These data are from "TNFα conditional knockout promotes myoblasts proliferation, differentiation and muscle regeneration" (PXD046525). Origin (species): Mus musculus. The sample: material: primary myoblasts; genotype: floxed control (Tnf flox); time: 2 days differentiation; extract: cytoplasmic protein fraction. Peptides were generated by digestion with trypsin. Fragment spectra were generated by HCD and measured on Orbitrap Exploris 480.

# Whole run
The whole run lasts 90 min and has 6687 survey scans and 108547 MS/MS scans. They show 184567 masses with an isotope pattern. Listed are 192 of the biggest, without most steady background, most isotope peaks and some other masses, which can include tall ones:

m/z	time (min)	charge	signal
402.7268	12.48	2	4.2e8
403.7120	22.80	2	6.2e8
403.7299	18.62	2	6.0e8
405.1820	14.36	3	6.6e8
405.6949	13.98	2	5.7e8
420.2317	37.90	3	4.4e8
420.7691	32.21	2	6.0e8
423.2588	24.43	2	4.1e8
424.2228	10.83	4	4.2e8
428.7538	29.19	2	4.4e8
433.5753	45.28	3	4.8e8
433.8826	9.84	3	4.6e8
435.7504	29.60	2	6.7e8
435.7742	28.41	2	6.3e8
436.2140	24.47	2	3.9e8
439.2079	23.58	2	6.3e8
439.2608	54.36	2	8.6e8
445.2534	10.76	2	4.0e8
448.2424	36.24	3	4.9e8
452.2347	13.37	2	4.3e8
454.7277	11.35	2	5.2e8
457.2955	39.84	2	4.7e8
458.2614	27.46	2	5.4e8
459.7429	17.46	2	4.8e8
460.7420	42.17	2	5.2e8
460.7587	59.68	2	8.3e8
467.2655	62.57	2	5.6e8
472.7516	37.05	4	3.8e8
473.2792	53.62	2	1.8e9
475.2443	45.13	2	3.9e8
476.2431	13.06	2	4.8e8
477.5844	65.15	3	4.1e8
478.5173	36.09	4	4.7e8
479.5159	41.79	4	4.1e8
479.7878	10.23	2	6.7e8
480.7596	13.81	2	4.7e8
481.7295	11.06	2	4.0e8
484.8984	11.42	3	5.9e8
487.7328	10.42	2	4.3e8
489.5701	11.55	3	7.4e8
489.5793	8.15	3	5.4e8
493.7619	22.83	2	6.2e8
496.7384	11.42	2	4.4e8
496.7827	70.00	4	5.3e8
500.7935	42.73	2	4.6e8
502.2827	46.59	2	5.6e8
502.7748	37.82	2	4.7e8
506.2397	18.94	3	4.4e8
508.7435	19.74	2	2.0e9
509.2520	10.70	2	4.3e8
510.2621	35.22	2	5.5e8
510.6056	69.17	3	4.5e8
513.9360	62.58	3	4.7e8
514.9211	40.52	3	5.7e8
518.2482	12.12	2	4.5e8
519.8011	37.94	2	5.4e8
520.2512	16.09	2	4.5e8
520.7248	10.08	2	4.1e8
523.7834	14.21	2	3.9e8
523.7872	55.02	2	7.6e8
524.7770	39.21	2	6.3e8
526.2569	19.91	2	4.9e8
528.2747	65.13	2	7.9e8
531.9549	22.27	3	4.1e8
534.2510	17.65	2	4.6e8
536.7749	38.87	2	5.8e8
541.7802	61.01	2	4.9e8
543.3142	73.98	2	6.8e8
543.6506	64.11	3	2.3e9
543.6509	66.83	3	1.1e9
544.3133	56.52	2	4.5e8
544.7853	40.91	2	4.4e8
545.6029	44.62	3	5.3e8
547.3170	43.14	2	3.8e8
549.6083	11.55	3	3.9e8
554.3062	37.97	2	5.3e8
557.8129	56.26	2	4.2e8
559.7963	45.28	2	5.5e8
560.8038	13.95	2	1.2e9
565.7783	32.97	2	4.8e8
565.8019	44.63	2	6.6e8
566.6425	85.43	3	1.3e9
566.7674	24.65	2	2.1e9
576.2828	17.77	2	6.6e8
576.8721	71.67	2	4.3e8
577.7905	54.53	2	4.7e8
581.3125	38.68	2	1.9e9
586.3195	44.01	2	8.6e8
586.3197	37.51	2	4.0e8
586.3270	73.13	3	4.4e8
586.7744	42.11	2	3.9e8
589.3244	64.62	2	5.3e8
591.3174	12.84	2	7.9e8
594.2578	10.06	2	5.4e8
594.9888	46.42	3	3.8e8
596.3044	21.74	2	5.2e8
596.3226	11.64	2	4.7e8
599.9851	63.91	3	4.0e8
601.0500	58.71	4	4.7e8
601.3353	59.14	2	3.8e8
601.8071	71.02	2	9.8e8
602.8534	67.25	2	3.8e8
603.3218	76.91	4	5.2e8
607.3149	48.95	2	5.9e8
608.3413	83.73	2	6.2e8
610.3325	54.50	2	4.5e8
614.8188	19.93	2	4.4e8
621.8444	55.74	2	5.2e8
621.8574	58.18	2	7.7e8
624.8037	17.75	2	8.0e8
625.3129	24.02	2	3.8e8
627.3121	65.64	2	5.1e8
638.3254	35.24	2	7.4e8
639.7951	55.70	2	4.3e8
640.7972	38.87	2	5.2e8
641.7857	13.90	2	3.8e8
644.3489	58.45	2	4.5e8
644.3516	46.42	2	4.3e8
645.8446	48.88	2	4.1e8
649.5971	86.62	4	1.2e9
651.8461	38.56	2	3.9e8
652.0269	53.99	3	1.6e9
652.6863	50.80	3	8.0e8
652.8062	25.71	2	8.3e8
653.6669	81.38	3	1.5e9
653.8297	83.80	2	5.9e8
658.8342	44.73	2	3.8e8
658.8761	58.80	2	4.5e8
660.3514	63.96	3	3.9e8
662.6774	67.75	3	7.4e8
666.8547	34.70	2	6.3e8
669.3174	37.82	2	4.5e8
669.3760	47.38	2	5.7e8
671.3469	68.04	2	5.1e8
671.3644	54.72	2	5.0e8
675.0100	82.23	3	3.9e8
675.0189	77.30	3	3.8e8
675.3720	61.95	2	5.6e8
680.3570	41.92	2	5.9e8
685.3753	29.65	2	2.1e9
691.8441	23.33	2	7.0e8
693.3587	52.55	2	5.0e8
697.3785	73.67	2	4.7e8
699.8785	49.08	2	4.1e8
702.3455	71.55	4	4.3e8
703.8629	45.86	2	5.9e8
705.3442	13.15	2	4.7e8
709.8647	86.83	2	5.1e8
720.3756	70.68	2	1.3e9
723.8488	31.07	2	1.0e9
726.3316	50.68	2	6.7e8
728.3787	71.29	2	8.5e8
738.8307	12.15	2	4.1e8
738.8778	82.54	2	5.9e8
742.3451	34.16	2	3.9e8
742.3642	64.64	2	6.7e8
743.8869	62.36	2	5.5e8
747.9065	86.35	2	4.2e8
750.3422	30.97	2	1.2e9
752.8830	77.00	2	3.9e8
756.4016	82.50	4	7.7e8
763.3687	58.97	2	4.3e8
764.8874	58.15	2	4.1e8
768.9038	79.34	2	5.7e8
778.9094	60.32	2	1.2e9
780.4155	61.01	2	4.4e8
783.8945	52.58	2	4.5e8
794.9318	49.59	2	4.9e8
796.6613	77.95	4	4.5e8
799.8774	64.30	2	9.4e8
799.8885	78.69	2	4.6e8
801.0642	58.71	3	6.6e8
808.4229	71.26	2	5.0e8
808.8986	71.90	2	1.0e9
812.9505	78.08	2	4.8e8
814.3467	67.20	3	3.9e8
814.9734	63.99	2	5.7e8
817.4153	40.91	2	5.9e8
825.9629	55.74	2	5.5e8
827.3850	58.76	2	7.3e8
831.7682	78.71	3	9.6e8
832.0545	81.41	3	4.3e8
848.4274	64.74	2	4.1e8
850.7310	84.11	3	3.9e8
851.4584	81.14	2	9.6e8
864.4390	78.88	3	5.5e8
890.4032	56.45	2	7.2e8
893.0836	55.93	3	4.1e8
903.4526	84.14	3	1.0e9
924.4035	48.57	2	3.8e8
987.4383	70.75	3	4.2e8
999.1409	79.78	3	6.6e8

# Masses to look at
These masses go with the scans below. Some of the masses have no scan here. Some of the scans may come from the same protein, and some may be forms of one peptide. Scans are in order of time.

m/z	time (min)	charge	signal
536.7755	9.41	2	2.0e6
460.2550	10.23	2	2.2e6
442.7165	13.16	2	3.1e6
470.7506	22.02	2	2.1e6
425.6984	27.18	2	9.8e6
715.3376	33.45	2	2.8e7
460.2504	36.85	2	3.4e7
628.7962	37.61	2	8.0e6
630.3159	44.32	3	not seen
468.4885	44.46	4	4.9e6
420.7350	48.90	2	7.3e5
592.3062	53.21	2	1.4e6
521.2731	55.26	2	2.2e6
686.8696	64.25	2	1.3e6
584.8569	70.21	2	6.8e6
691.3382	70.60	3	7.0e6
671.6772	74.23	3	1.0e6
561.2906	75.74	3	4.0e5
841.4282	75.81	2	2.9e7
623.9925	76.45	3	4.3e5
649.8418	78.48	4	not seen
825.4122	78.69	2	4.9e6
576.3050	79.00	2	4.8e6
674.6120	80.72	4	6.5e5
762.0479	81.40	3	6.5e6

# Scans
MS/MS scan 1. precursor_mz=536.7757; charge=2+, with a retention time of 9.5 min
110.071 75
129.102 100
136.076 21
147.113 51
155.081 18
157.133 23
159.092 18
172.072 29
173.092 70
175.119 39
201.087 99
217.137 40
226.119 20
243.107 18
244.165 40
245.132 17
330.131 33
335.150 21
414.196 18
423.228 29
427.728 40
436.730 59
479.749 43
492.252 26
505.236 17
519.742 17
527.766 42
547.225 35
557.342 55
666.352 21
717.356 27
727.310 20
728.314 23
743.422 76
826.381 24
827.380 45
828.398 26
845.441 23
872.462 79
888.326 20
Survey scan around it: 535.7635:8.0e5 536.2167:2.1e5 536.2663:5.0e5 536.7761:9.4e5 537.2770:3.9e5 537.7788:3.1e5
Ranking:
1. AEEWANKPK (99%)
Marked peaks: 129.102 is y1-18, 147.113 is y1, 159.092 is imm W, 173.092 is a2, 201.087 is b2, 244.165 is y2, 330.131 is b3, 427.728 is y7-18^2+, 436.730 is y7^2+, 492.252 is y8-18^2+, 527.766 is parent-18^2+, 557.342 is y5, 743.422 is y6, 872.462 is y7

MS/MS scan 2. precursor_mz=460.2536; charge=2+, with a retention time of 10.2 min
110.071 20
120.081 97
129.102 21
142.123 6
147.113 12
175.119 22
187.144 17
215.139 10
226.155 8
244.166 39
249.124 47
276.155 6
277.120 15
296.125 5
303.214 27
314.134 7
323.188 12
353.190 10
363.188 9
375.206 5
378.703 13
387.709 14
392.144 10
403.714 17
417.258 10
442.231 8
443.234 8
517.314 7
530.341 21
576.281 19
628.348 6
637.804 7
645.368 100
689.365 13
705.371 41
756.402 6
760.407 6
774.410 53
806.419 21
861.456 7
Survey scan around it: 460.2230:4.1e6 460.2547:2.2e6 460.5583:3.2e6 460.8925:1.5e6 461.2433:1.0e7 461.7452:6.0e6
Ranking:
1. LTGMVDKR (90%)
Marked peaks: 175.119 is y1, 187.144 is a2, 215.139 is b2, 244.166 is a3, 303.214 is y2, 353.190 is y6^2+, 403.714 is y7^2+, 517.314 is y4, 705.371 is y6, 806.419 is y7

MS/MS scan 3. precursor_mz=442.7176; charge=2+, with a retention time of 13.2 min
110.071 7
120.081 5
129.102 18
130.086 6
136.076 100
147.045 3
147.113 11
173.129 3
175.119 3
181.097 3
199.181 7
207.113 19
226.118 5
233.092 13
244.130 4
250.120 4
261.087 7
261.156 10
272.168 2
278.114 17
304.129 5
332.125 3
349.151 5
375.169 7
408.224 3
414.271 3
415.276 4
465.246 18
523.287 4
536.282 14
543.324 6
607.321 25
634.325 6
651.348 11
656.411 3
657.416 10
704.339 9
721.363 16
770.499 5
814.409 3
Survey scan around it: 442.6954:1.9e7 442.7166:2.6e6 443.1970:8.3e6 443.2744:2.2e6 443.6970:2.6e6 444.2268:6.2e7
Ranking:
1. YNAAGFNK (99%)
Marked peaks: 120.081 is imm F, 129.102 is y1-18, 130.086 is y1-17, 136.076 is imm Y, 147.113 is y1, 244.130 is y2-17, 250.120 is a2, 261.087 is b2-17, 261.156 is y2, 278.114 is b2, 332.125 is b3-17, 349.151 is b3, 408.224 is y3, 465.246 is y4, 536.282 is y5, 607.321 is y6, 704.339 is y7-17, 721.363 is y7

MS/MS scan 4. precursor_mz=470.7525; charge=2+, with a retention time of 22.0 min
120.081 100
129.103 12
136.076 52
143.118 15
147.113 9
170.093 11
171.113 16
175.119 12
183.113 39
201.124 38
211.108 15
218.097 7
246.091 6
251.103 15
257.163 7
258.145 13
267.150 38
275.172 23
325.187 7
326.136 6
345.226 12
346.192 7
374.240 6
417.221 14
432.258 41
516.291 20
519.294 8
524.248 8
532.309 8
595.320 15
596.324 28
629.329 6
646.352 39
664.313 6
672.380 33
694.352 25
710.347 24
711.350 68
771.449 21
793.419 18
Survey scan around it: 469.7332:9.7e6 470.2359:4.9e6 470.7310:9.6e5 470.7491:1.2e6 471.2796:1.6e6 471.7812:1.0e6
Ranking:
1. FFNSAVQK (90%)
Marked peaks: 120.081 is imm F, 129.103 is y1-18, 147.113 is y1, 257.163 is y2-18, 258.145 is y2-17, 267.150 is a2, 275.172 is y2, 374.240 is y3, 532.309 is y5, 629.329 is y6-17, 646.352 is y6, 793.419 is y7

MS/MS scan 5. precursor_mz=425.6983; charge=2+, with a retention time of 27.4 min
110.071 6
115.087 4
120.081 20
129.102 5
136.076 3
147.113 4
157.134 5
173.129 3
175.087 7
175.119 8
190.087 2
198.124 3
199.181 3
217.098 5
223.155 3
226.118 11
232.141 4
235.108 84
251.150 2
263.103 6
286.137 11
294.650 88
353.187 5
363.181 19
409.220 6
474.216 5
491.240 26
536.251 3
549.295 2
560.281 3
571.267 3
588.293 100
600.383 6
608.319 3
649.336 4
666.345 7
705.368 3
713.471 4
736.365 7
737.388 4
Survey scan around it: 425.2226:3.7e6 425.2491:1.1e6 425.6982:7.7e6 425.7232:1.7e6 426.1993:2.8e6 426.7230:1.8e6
Ranking:
1. DFPQMGR (99%)
Marked peaks: 120.081 is imm F, 175.119 is y1, 198.124 is internal PQ-28, 226.118 is internal PQ, 232.141 is y2, 235.108 is a2, 263.103 is b2, 286.137 is y5-17^2+, 294.650 is y5^2+, 363.181 is y3, 474.216 is y4-17, 491.240 is y4, 571.267 is y5-17, 588.293 is y5

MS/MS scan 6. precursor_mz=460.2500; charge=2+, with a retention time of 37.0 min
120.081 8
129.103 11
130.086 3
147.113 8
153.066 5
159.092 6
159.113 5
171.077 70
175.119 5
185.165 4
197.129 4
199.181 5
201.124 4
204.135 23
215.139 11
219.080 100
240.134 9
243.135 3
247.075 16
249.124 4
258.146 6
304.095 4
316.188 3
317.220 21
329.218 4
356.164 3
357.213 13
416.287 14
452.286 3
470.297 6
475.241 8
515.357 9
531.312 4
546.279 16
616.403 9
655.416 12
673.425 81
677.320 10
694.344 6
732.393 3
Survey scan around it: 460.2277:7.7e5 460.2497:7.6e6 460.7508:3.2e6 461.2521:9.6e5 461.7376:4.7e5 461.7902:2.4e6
Ranking:
1. DMGTVVLGK (99%)
Marked peaks: 129.103 is y1-18, 130.086 is y1-17, 147.113 is y1, 201.124 is internal TV, 204.135 is y2, 219.080 is a2, 240.134 is internal GTV-18, 247.075 is b2, 258.146 is internal GTV, 304.095 is b3, 317.220 is y3, 357.213 is internal GTVV, 416.287 is y4, 515.357 is y5, 616.403 is y6, 655.416 is y7-18, 673.425 is y7

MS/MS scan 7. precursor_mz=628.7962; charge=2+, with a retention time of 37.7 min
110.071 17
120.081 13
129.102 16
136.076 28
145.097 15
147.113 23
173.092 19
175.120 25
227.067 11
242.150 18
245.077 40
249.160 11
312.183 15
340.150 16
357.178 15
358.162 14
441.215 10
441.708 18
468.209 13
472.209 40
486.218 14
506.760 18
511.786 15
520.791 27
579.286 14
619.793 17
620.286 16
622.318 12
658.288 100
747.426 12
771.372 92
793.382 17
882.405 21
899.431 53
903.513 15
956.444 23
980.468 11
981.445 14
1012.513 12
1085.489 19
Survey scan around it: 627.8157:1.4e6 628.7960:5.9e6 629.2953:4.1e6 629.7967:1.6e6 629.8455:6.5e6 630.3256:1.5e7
Ranking:
1. EDLQLWC[Carbamidomethyl]HR (99%)
Marked peaks: 110.071 is imm H, 175.120 is y1, 227.067 is b2-18, 242.150 is internal LQ, 245.077 is b2, 312.183 is y2, 340.150 is b3-18, 357.178 is internal DLQ, 358.162 is b3, 441.708 is y6-17^2+, 468.209 is b4-18, 472.209 is y3, 486.218 is b4, 506.760 is y7^2+, 619.793 is parent-18^2+, 620.286 is parent-17^2+, 658.288 is y4, 771.372 is y5, 882.405 is y6-17, 899.431 is y6, 1012.513 is y7
Apparently also in the isolation window: TAEYDVAFGER [z=2] - 173.092 is b2, 579.286 is y5, 793.382 is y7, 956.444 is y8, 1085.489 is y9

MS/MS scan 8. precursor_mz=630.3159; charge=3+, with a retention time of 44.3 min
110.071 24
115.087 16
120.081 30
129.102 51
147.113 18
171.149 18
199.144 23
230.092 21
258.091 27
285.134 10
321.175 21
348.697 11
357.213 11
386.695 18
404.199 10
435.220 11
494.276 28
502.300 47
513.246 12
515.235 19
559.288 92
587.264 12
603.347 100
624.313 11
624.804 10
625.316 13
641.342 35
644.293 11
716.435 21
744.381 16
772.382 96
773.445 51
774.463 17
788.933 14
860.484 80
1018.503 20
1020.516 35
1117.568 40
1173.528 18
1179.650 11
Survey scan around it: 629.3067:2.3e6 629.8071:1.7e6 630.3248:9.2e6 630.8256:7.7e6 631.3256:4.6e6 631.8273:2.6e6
Ranking:
1. KDIHFMPC[Carbamidomethyl]SGLTGANIK (45%)
2. KDIHFMPC[Carbamidomethyl]SGLTGANLK (45%)
Mass alone cannot separate the I and L versions.
Marked peaks (top candidate): 110.071 is imm H, 120.081 is imm F, 129.102 is y1-18, 147.113 is y1, 258.091 is internal PC[Carbamidomethyl], 285.134 is internal HF, 321.175 is b5^2+, 357.213 is b3, 386.695 is b6^2+, 435.220 is b7^2+, 494.276 is b4, 502.300 is y5, 513.246 is internal DIHF, 515.235 is b8^2+, 559.288 is y11^2+, 587.264 is b10^2+, 603.347 is y6, 624.313 is parent-18^3+, 624.804 is y12^2+, 641.342 is b5, 716.435 is y7, 772.382 is b6, 773.445 is y8, 860.484 is y9, 1020.516 is y10, 1117.568 is y11, 1173.528 is b10

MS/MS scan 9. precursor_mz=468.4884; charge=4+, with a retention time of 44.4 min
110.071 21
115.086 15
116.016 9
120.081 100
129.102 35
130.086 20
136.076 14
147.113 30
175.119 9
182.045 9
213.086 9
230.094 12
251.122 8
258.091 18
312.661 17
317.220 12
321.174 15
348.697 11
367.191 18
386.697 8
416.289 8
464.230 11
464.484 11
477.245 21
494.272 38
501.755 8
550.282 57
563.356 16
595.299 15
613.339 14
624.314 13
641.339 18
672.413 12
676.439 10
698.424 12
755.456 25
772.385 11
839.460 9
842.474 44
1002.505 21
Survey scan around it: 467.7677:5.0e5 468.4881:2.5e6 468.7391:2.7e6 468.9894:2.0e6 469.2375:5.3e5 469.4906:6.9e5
Ranking:
1. KDIHFMPC[Carbamidomethyl]SGLT[Dehydrated]GANLK (75%)
2. KDIHFMPC[Carbamidomethyl]SGLT[Dehydrated]GANIK (10%)
Mass alone cannot separate the I and L versions.
Marked peaks (top candidate): 110.071 is imm H, 120.081 is imm F, 129.102 is y1-18, 130.086 is y1-17, 147.113 is y1, 230.094 is internal PC[Carbamidomethyl]-28, 258.091 is internal PC[Carbamidomethyl], 312.661 is b5-17^2+, 321.174 is b5^2+, 386.697 is b6^2+, 464.230 is parent-17^4+, 464.484 is parent-17^4+ isotope, 477.245 is b4-17, 494.272 is b4, 501.755 is y10^2+, 550.282 is y11^2+, 624.314 is b5-17, 641.339 is b5, 698.424 is y7, 772.385 is b6, 842.474 is y9, 1002.505 is y10

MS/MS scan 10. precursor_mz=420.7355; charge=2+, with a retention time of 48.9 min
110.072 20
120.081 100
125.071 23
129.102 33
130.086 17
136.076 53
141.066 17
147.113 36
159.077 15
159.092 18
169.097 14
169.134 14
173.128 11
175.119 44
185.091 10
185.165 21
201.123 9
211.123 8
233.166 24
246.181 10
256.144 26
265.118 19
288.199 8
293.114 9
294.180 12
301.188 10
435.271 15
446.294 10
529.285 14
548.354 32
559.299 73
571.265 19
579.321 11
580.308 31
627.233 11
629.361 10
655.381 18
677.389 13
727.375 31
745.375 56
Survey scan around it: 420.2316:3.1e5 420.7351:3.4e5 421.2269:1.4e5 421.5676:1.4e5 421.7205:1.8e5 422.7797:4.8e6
Ranking: unidentified

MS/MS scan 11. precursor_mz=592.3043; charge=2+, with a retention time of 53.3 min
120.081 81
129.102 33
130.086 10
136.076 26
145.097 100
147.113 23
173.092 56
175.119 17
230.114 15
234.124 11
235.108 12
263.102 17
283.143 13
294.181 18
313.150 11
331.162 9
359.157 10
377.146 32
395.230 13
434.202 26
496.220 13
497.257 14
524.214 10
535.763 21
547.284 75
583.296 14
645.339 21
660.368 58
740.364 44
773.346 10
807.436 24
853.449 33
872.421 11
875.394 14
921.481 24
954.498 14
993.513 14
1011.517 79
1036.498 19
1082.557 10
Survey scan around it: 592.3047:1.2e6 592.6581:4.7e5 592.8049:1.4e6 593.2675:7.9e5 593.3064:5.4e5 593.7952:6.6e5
Ranking:
1. TAGTICLETFK (99%)
Marked peaks: 120.081 is imm F, 129.102 is y1-18, 130.086 is y1-17, 145.097 is a2, 147.113 is y1, 173.092 is b2, 230.114 is b3, 294.181 is y2, 313.150 is b4-18, 331.162 is b4, 395.230 is y3, 497.257 is y9-18^2+, 583.296 is parent-18^2+, 740.364 is y6, 853.449 is y7, 872.421 is b9-18, 954.498 is y8, 993.513 is y9-18, 1011.517 is y9, 1082.557 is y10

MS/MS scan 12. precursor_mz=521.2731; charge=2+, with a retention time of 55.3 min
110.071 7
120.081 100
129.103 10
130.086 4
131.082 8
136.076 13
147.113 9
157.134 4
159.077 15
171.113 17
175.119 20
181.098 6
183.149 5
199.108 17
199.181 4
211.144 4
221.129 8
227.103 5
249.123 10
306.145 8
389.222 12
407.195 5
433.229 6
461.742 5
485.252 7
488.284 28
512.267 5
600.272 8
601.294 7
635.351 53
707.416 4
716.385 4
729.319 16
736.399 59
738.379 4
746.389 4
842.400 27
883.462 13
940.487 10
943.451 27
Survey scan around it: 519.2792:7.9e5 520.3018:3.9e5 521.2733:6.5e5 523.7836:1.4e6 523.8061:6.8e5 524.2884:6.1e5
Ranking:
1. TGFTFVVDR (99%)
Marked peaks: 120.081 is imm F, 131.082 is a2, 159.077 is b2, 175.119 is y1, 221.129 is internal FT-28, 249.123 is internal FT, 306.145 is b3, 407.195 is b4, 433.229 is y7-18^2+, 461.742 is y8-18^2+, 488.284 is y4, 512.267 is parent-18^2+, 635.351 is y5, 736.399 is y6, 883.462 is y7, 940.487 is y8

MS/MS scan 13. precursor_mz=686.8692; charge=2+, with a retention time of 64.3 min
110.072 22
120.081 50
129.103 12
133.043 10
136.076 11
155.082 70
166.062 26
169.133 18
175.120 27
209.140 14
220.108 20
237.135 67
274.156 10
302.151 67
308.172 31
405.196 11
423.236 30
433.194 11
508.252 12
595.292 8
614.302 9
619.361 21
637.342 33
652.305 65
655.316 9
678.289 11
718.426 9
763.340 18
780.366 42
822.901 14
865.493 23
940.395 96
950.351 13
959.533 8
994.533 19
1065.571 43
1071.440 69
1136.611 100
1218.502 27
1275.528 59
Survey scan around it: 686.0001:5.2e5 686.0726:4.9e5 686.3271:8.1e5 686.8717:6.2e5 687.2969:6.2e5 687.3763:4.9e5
Ranking:
1. VHAAEFVPSFLR (90%)
Marked peaks: 110.072 is imm H, 120.081 is imm F, 175.120 is y1, 209.140 is a2, 237.135 is b2, 308.172 is b3, 508.252 is b5, 619.361 is y5, 637.342 is y11^2+, 655.316 is b6, 718.426 is y6, 865.493 is y7, 994.533 is y8, 1065.571 is y9, 1136.611 is y10

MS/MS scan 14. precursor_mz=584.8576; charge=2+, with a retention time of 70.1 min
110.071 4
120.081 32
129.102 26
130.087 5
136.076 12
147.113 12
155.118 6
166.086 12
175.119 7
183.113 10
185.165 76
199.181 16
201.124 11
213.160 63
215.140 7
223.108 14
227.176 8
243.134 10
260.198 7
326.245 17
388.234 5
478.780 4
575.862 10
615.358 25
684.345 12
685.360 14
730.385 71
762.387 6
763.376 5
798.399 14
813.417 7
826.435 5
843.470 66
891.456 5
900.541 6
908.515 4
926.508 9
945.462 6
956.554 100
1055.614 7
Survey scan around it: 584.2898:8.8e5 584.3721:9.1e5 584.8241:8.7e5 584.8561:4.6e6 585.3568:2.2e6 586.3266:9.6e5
Ranking:
1. LVLLDNLNVR (99%)
Marked peaks: 175.119 is y1, 185.165 is a2, 199.181 is internal LL-28, 213.160 is b2, 227.176 is internal LL, 326.245 is b3, 388.234 is y3, 478.780 is y8^2+, 615.358 is y5, 730.385 is y6, 843.470 is y7, 956.554 is y8, 1055.614 is y9

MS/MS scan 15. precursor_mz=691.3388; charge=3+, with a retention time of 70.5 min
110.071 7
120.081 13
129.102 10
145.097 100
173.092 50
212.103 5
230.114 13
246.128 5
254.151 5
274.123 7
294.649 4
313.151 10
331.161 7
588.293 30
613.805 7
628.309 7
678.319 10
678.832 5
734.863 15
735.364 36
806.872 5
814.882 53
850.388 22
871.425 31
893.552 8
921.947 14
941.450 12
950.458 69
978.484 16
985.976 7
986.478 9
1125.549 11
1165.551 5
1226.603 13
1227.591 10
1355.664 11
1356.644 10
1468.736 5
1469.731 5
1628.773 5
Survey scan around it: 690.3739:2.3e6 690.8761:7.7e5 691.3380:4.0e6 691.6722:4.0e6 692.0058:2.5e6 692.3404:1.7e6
Against scan 11, this peptide measures about 888.40 Da heavier. Shared peaks include that scan's b2, b3 and b4. Moved by the same mass: that scan's y6 to 1628.773 (y13 here).
Ranking:
1. TAGTIC[Carbamidomethyl]LETFKDFPQMGR (99%)
Marked peaks: 120.081 is imm F, 145.097 is a2, 173.092 is b2, 212.103 is b3-18, 230.114 is b3, 246.128 is internal IC[Carbamidomethyl]-28, 274.123 is internal IC[Carbamidomethyl], 294.649 is y5^2+, 313.151 is b4-18, 331.161 is b4, 588.293 is y5, 613.805 is y10^2+, 678.319 is y11^2+, 734.863 is y12^2+, 735.364 is y6, 814.882 is y13^2+, 850.388 is y7, 871.425 is y14^2+, 921.947 is y15^2+, 941.450 is y16-18^2+, 950.458 is y16^2+, 978.484 is y8, 985.976 is y17^2+, 986.478 is y17^2+ isotope, 1125.549 is y9, 1226.603 is y10, 1468.736 is y12, 1469.731 is y12 isotope, 1628.773 is y13

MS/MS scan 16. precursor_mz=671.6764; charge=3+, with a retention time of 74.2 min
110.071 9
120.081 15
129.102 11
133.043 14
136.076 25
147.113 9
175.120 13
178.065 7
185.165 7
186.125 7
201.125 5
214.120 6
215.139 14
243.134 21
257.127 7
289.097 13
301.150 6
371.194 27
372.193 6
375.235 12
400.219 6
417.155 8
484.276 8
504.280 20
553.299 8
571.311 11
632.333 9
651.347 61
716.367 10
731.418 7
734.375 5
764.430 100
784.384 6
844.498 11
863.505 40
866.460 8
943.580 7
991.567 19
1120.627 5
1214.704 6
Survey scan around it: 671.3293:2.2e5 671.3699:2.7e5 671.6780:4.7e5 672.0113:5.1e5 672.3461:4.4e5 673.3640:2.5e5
Ranking:
1. IEQLSYC[Carbamidomethyl]QQVLFETVR (99%)
Marked peaks: 120.081 is imm F, 133.043 is imm C(cam), 136.076 is imm Y, 175.120 is y1, 201.125 is internal LS, 215.139 is a2, 243.134 is b2, 257.127 is internal QQ, 289.097 is internal C[Carbamidomethyl]Q, 371.194 is b3, 375.235 is y3, 417.155 is internal C[Carbamidomethyl]QQ, 484.276 is b4, 504.280 is y4, 553.299 is b5-18, 571.311 is b5, 651.347 is y5, 716.367 is b6-18, 734.375 is b6, 764.430 is y6, 863.505 is y7, 991.567 is y8

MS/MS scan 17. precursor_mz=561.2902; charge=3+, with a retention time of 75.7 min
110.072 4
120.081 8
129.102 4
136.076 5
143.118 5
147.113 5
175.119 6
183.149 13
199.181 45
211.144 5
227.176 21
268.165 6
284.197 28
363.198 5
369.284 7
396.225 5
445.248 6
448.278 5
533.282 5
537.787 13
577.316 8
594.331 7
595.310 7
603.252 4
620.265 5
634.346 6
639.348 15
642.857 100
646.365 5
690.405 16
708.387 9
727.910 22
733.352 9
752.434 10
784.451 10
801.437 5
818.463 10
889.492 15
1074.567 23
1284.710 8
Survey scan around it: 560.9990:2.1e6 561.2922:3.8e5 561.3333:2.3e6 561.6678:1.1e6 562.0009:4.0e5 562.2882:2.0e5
Ranking:
1. QYQEALMQLESTLK (99%)
Marked peaks: 129.102 is y1-18, 136.076 is imm Y, 147.113 is y1, 448.278 is y4, 577.316 is y5, 620.265 is b5, 690.405 is y6, 733.352 is b6, 801.437 is y7-17, 818.463 is y7

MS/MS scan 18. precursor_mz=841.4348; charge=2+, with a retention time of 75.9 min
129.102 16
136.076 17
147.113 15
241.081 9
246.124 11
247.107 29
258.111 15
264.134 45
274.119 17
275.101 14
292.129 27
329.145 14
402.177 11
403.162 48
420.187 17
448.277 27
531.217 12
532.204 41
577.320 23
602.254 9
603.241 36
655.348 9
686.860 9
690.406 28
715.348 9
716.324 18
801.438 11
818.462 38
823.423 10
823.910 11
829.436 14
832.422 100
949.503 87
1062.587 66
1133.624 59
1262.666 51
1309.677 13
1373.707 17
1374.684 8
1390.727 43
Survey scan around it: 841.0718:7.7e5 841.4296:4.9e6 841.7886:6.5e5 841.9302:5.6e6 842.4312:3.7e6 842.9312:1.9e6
Same neutral mass as scan 17, at another charge and at about the same time. The peaks in common include that scan's y1, y4, y5, y6 and y7.
Ranking:
1. QYQEALMQLESTLK (90%)
Marked peaks: 129.102 is y1-18, 136.076 is imm Y, 147.113 is y1, 258.111 is internal QE, 264.134 is a2, 274.119 is b2-18, 275.101 is b2-17, 292.129 is b2, 329.145 is internal QEA, 402.177 is b3-18, 403.162 is b3-17, 420.187 is b3, 448.277 is y4, 531.217 is b4-18, 532.204 is b4-17, 577.320 is y5, 602.254 is b5-18, 603.241 is b5-17, 686.860 is y12-18^2+, 690.406 is y6, 715.348 is b6-18, 716.324 is b6-17, 801.438 is y7-17, 818.462 is y7, 832.422 is parent-18^2+, 949.503 is y8, 1062.587 is y9, 1133.624 is y10, 1262.666 is y11, 1373.707 is y12-17, 1390.727 is y12

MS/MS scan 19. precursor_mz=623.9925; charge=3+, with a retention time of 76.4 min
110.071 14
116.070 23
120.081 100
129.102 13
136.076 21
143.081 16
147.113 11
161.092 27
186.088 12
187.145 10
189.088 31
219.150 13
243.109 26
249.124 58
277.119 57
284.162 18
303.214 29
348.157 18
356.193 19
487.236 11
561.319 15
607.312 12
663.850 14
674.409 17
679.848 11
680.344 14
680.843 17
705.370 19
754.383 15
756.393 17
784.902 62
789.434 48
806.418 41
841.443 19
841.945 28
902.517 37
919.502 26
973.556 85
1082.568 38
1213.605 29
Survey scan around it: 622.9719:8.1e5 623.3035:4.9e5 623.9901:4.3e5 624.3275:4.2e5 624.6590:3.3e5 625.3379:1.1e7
Against scan 2, this peptide measures about 950.46 Da heavier. Recurring here: that scan's y2, y6 and y7.
Ranking:
1. STIGGQIMYLTGMVDKR (99%)
Marked peaks: 136.076 is imm Y, 161.092 is a2, 189.088 is b2, 243.109 is internal GGQ, 284.162 is b3-18, 303.214 is y2, 356.193 is internal IGGQ, 607.312 is y10^2+, 663.850 is y11^2+, 705.370 is y6, 756.393 is y13^2+, 784.902 is y14^2+, 806.418 is y7, 841.443 is y15^2+, 841.945 is y15^2+ isotope, 919.502 is y8, 1082.568 is y9, 1213.605 is y10

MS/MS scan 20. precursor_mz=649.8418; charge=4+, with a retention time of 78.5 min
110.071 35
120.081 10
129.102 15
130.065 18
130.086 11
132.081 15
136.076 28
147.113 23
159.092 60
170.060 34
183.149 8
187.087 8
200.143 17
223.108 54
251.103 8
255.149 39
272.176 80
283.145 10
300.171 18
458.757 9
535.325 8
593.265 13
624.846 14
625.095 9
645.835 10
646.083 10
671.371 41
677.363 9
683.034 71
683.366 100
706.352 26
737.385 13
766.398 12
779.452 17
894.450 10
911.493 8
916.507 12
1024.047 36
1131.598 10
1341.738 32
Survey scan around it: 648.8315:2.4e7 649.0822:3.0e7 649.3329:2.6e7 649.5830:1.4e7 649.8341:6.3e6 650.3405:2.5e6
Ranking:
1. WLSYPETQHIPLSQHMLGFALK (90%)
Marked peaks: 110.071 is imm H, 120.081 is imm F, 129.102 is y1-18, 130.086 is y1-17, 136.076 is imm Y, 147.113 is y1, 159.092 is imm W, 223.108 is internal SY-28, 251.103 is internal SY, 272.176 is a2, 300.171 is b2, 458.757 is y8^2+, 535.325 is y5, 593.265 is internal PETQH, 671.371 is y12^2+, 683.034 is y18^3+, 683.366 is y18^3+ isotope, 706.352 is internal PETQHI, 737.385 is y19^3+, 766.398 is y20^3+, 779.452 is y7, 916.507 is y8, 1024.047 is y18^2+, 1131.598 is y10, 1341.738 is y12

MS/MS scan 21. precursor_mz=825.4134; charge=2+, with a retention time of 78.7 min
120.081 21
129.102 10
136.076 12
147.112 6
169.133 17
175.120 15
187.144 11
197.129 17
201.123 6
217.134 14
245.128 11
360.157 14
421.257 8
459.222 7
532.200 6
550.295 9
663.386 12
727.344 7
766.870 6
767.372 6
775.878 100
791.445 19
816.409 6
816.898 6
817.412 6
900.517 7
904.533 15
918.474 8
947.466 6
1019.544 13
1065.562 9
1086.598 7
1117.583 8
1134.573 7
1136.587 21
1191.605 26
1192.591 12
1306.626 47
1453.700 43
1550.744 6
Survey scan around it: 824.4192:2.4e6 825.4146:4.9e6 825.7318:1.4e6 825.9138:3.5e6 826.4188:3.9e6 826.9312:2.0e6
Ranking:
1. VPFDGDDIQLEFVR (99%)
Marked peaks: 120.081 is imm F, 169.133 is a2, 175.120 is y1, 197.129 is b2, 217.134 is internal PF-28, 245.128 is internal PF, 360.157 is internal PFD, 421.257 is y3, 459.222 is b4, 532.200 is internal PFDGD, 550.295 is y4, 663.386 is y5, 727.344 is y12^2+, 766.870 is y13-18^2+, 767.372 is y13-17^2+, 775.878 is y13^2+, 791.445 is y6, 816.409 is parent-18^2+, 816.898 is parent-17^2+, 904.533 is y7, 1019.544 is y8, 1134.573 is y9, 1191.605 is y10, 1306.626 is y11, 1453.700 is y12, 1550.744 is y13

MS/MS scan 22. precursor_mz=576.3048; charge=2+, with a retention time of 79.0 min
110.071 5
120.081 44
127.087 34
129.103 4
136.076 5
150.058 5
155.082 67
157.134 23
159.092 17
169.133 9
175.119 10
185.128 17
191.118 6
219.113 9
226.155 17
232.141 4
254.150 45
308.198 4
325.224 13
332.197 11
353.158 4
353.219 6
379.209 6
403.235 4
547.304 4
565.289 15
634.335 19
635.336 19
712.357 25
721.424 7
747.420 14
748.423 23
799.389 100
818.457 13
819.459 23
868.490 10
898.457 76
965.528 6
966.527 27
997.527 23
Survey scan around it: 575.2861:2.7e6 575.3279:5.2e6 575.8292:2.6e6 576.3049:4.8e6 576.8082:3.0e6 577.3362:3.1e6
Ranking:
1. GPVVSFWFGR (99%)
Marked peaks: 120.081 is imm F, 127.087 is a2, 155.082 is b2, 159.092 is imm W, 175.119 is y1, 226.155 is a3, 232.141 is y2, 254.150 is b3, 325.224 is a4, 353.219 is b4, 379.209 is y3, 565.289 is y4, 712.357 is y5, 799.389 is y6, 898.457 is y7, 997.527 is y8

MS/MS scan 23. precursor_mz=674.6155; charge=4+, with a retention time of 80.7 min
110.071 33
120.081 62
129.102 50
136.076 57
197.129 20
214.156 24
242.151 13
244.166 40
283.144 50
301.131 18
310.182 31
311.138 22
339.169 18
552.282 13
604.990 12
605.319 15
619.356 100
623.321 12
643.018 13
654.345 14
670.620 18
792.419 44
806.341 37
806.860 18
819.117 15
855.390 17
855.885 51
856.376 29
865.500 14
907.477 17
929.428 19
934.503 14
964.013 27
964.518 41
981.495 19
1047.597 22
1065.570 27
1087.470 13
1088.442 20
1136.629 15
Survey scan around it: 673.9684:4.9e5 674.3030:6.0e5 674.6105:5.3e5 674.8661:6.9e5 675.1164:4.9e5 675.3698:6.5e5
Ranking:
1. QLNVN[Deamidated]AKPFVPNVHAAEFVPSFLR (45%)
2. QLN[Deamidated]VNAKPFVPNVHAAEFVPSFLR (25%)
Positional isomers that this scan does not fully resolve.
Marked peaks (top candidate): 110.071 is imm H, 120.081 is imm F, 197.129 is internal VP, 214.156 is a2, 242.151 is b2, 310.182 is y5^2+, 339.169 is b3-17, 552.282 is b5-18, 619.356 is y5, 623.321 is b6-18, 643.018 is y17^3+, 792.419 is y14^2+, 865.500 is y7, 907.477 is b17-17^2+, 964.013 is y17^2+, 964.518 is y17^2+ isotope, 1065.570 is y9, 1136.629 is y10

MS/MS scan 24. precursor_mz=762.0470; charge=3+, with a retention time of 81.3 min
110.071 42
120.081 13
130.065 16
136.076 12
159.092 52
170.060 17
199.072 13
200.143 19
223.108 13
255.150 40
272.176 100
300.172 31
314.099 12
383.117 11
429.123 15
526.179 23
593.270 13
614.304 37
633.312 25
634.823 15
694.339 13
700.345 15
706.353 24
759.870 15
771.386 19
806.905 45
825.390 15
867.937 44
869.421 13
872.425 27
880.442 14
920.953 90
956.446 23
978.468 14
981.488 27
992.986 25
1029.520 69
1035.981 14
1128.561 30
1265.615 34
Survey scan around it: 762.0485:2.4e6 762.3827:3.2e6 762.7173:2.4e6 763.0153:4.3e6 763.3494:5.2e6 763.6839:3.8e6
Relative to scan 20, the neutral mass is about 312.22 Da lighter. The peaks in common include that scan's b2. Moved by the same mass, divided by the ion's charge: scan 20's y5 to 223.108 (y2 here), y12 to 1029.520 (y9 here), y18^2+ to 867.937 (y15^2+ here), y19^3+ to 633.312 (y16^3+ here).
Ranking:
1. WLSYPETQHIPLSQHMLGF (60%)
Marked peaks: 110.071 is imm H, 120.081 is imm F, 136.076 is imm Y, 159.092 is imm W, 223.108 is y2, 272.176 is a2, 300.172 is b2, 593.270 is internal PETQH, 633.312 is y16^3+, 694.339 is internal PLSQHM, 706.353 is internal PETQHI, 867.937 is y15^2+, 992.986 is y17^2+, 1029.520 is y9

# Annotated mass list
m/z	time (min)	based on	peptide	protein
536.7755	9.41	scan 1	AEEWANKPK	Irf2bpl
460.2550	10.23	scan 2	LTGMVDKR	Gspt1
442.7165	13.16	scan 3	YNAAGFNK	Uqcrb
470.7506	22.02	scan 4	FFNSAVQK	Ddost
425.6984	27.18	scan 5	DFPQMGR	Gspt1 (or a close relative)
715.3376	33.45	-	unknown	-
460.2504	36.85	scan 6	DMGTVVLGK	Gspt1 (or a close relative)
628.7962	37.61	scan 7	EDLQLWC[Carbamidomethyl]HR	Lclat1
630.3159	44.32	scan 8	KDIHFMPC[Carbamidomethyl]SGLTGANIK (I or L uncertain)	Gspt1 (or a close relative)
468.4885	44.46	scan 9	KDIHFMPC[Carbamidomethyl]SGLT[Dehydrated]GANLK (I or L uncertain)	Gspt1 (or a close relative)
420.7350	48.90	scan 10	unknown	-
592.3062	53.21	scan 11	TAGTICLETFK	Gspt1 (or a close relative)
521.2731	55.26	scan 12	TGFTFVVDR	Lclat1
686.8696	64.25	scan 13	VHAAEFVPSFLR	Gspt1
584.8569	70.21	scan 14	LVLLDNLNVR	Ddost
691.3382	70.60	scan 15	TAGTIC[Carbamidomethyl]LETFKDFPQMGR	Gspt1 (or a close relative)
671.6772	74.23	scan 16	IEQLSYC[Carbamidomethyl]QQVLFETVR	Cyp20a1
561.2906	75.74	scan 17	QYQEALMQLESTLK	Cyp20a1
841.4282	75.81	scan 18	QYQEALMQLESTLK	Cyp20a1
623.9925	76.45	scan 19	STIGGQIMYLTGMVDKR	Gspt1
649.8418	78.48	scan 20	WLSYPETQHIPLSQHMLGFALK	Cyp20a1
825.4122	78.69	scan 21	VPFDGDDIQLEFVR	Ddost
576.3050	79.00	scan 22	GPVVSFWFGR	Cyp20a1
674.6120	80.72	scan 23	QLNVN[Deamidated]AKPFVPNVHAAEFVPSFLR (only a guess)	Gspt1, if the peptide is right
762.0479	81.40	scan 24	WLSYPETQHIPLSQHMLGF (uncertain)	Cyp20a1, if the peptide is right

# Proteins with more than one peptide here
- Scans 2, 5, 6, 8, 9, 11, 13, 15 and 19: 9 peptides of Eukaryotic peptide chain release factor GTP-binding subunit ERF3A (Gspt1, Q8R050). These scans cover residues 80-91, 225-241, 391-407, 449-457 and 596-613 of its 636 residues. 6 of the peptides could also come from a close relative. Scan 23 may belong here too.
- Scans 4, 14 and 21: 3 peptides of Dolichyl-diphosphooligosaccharide--protein glycosyltransferase 48 kDa subunit (Ddost, O54734). These scans cover residues 33-42, 253-260 and 331-344 of its 441 residues.
- Scans 7 and 12: 2 peptides of Lysocardiolipin acyltransferase 1 (Lclat1, Q3UN02). These scans cover residues 198-206 and 260-268 of its 376 residues.
- Scans 16, 17, 18, 20 and 22: 4 peptides of Cytochrome P450 20A1 (Cyp20a1, Q8BKE6). These scans cover residues 66-75, 153-174, 223-236 and 320-335 of its 462 residues. Scan 24 may belong here too.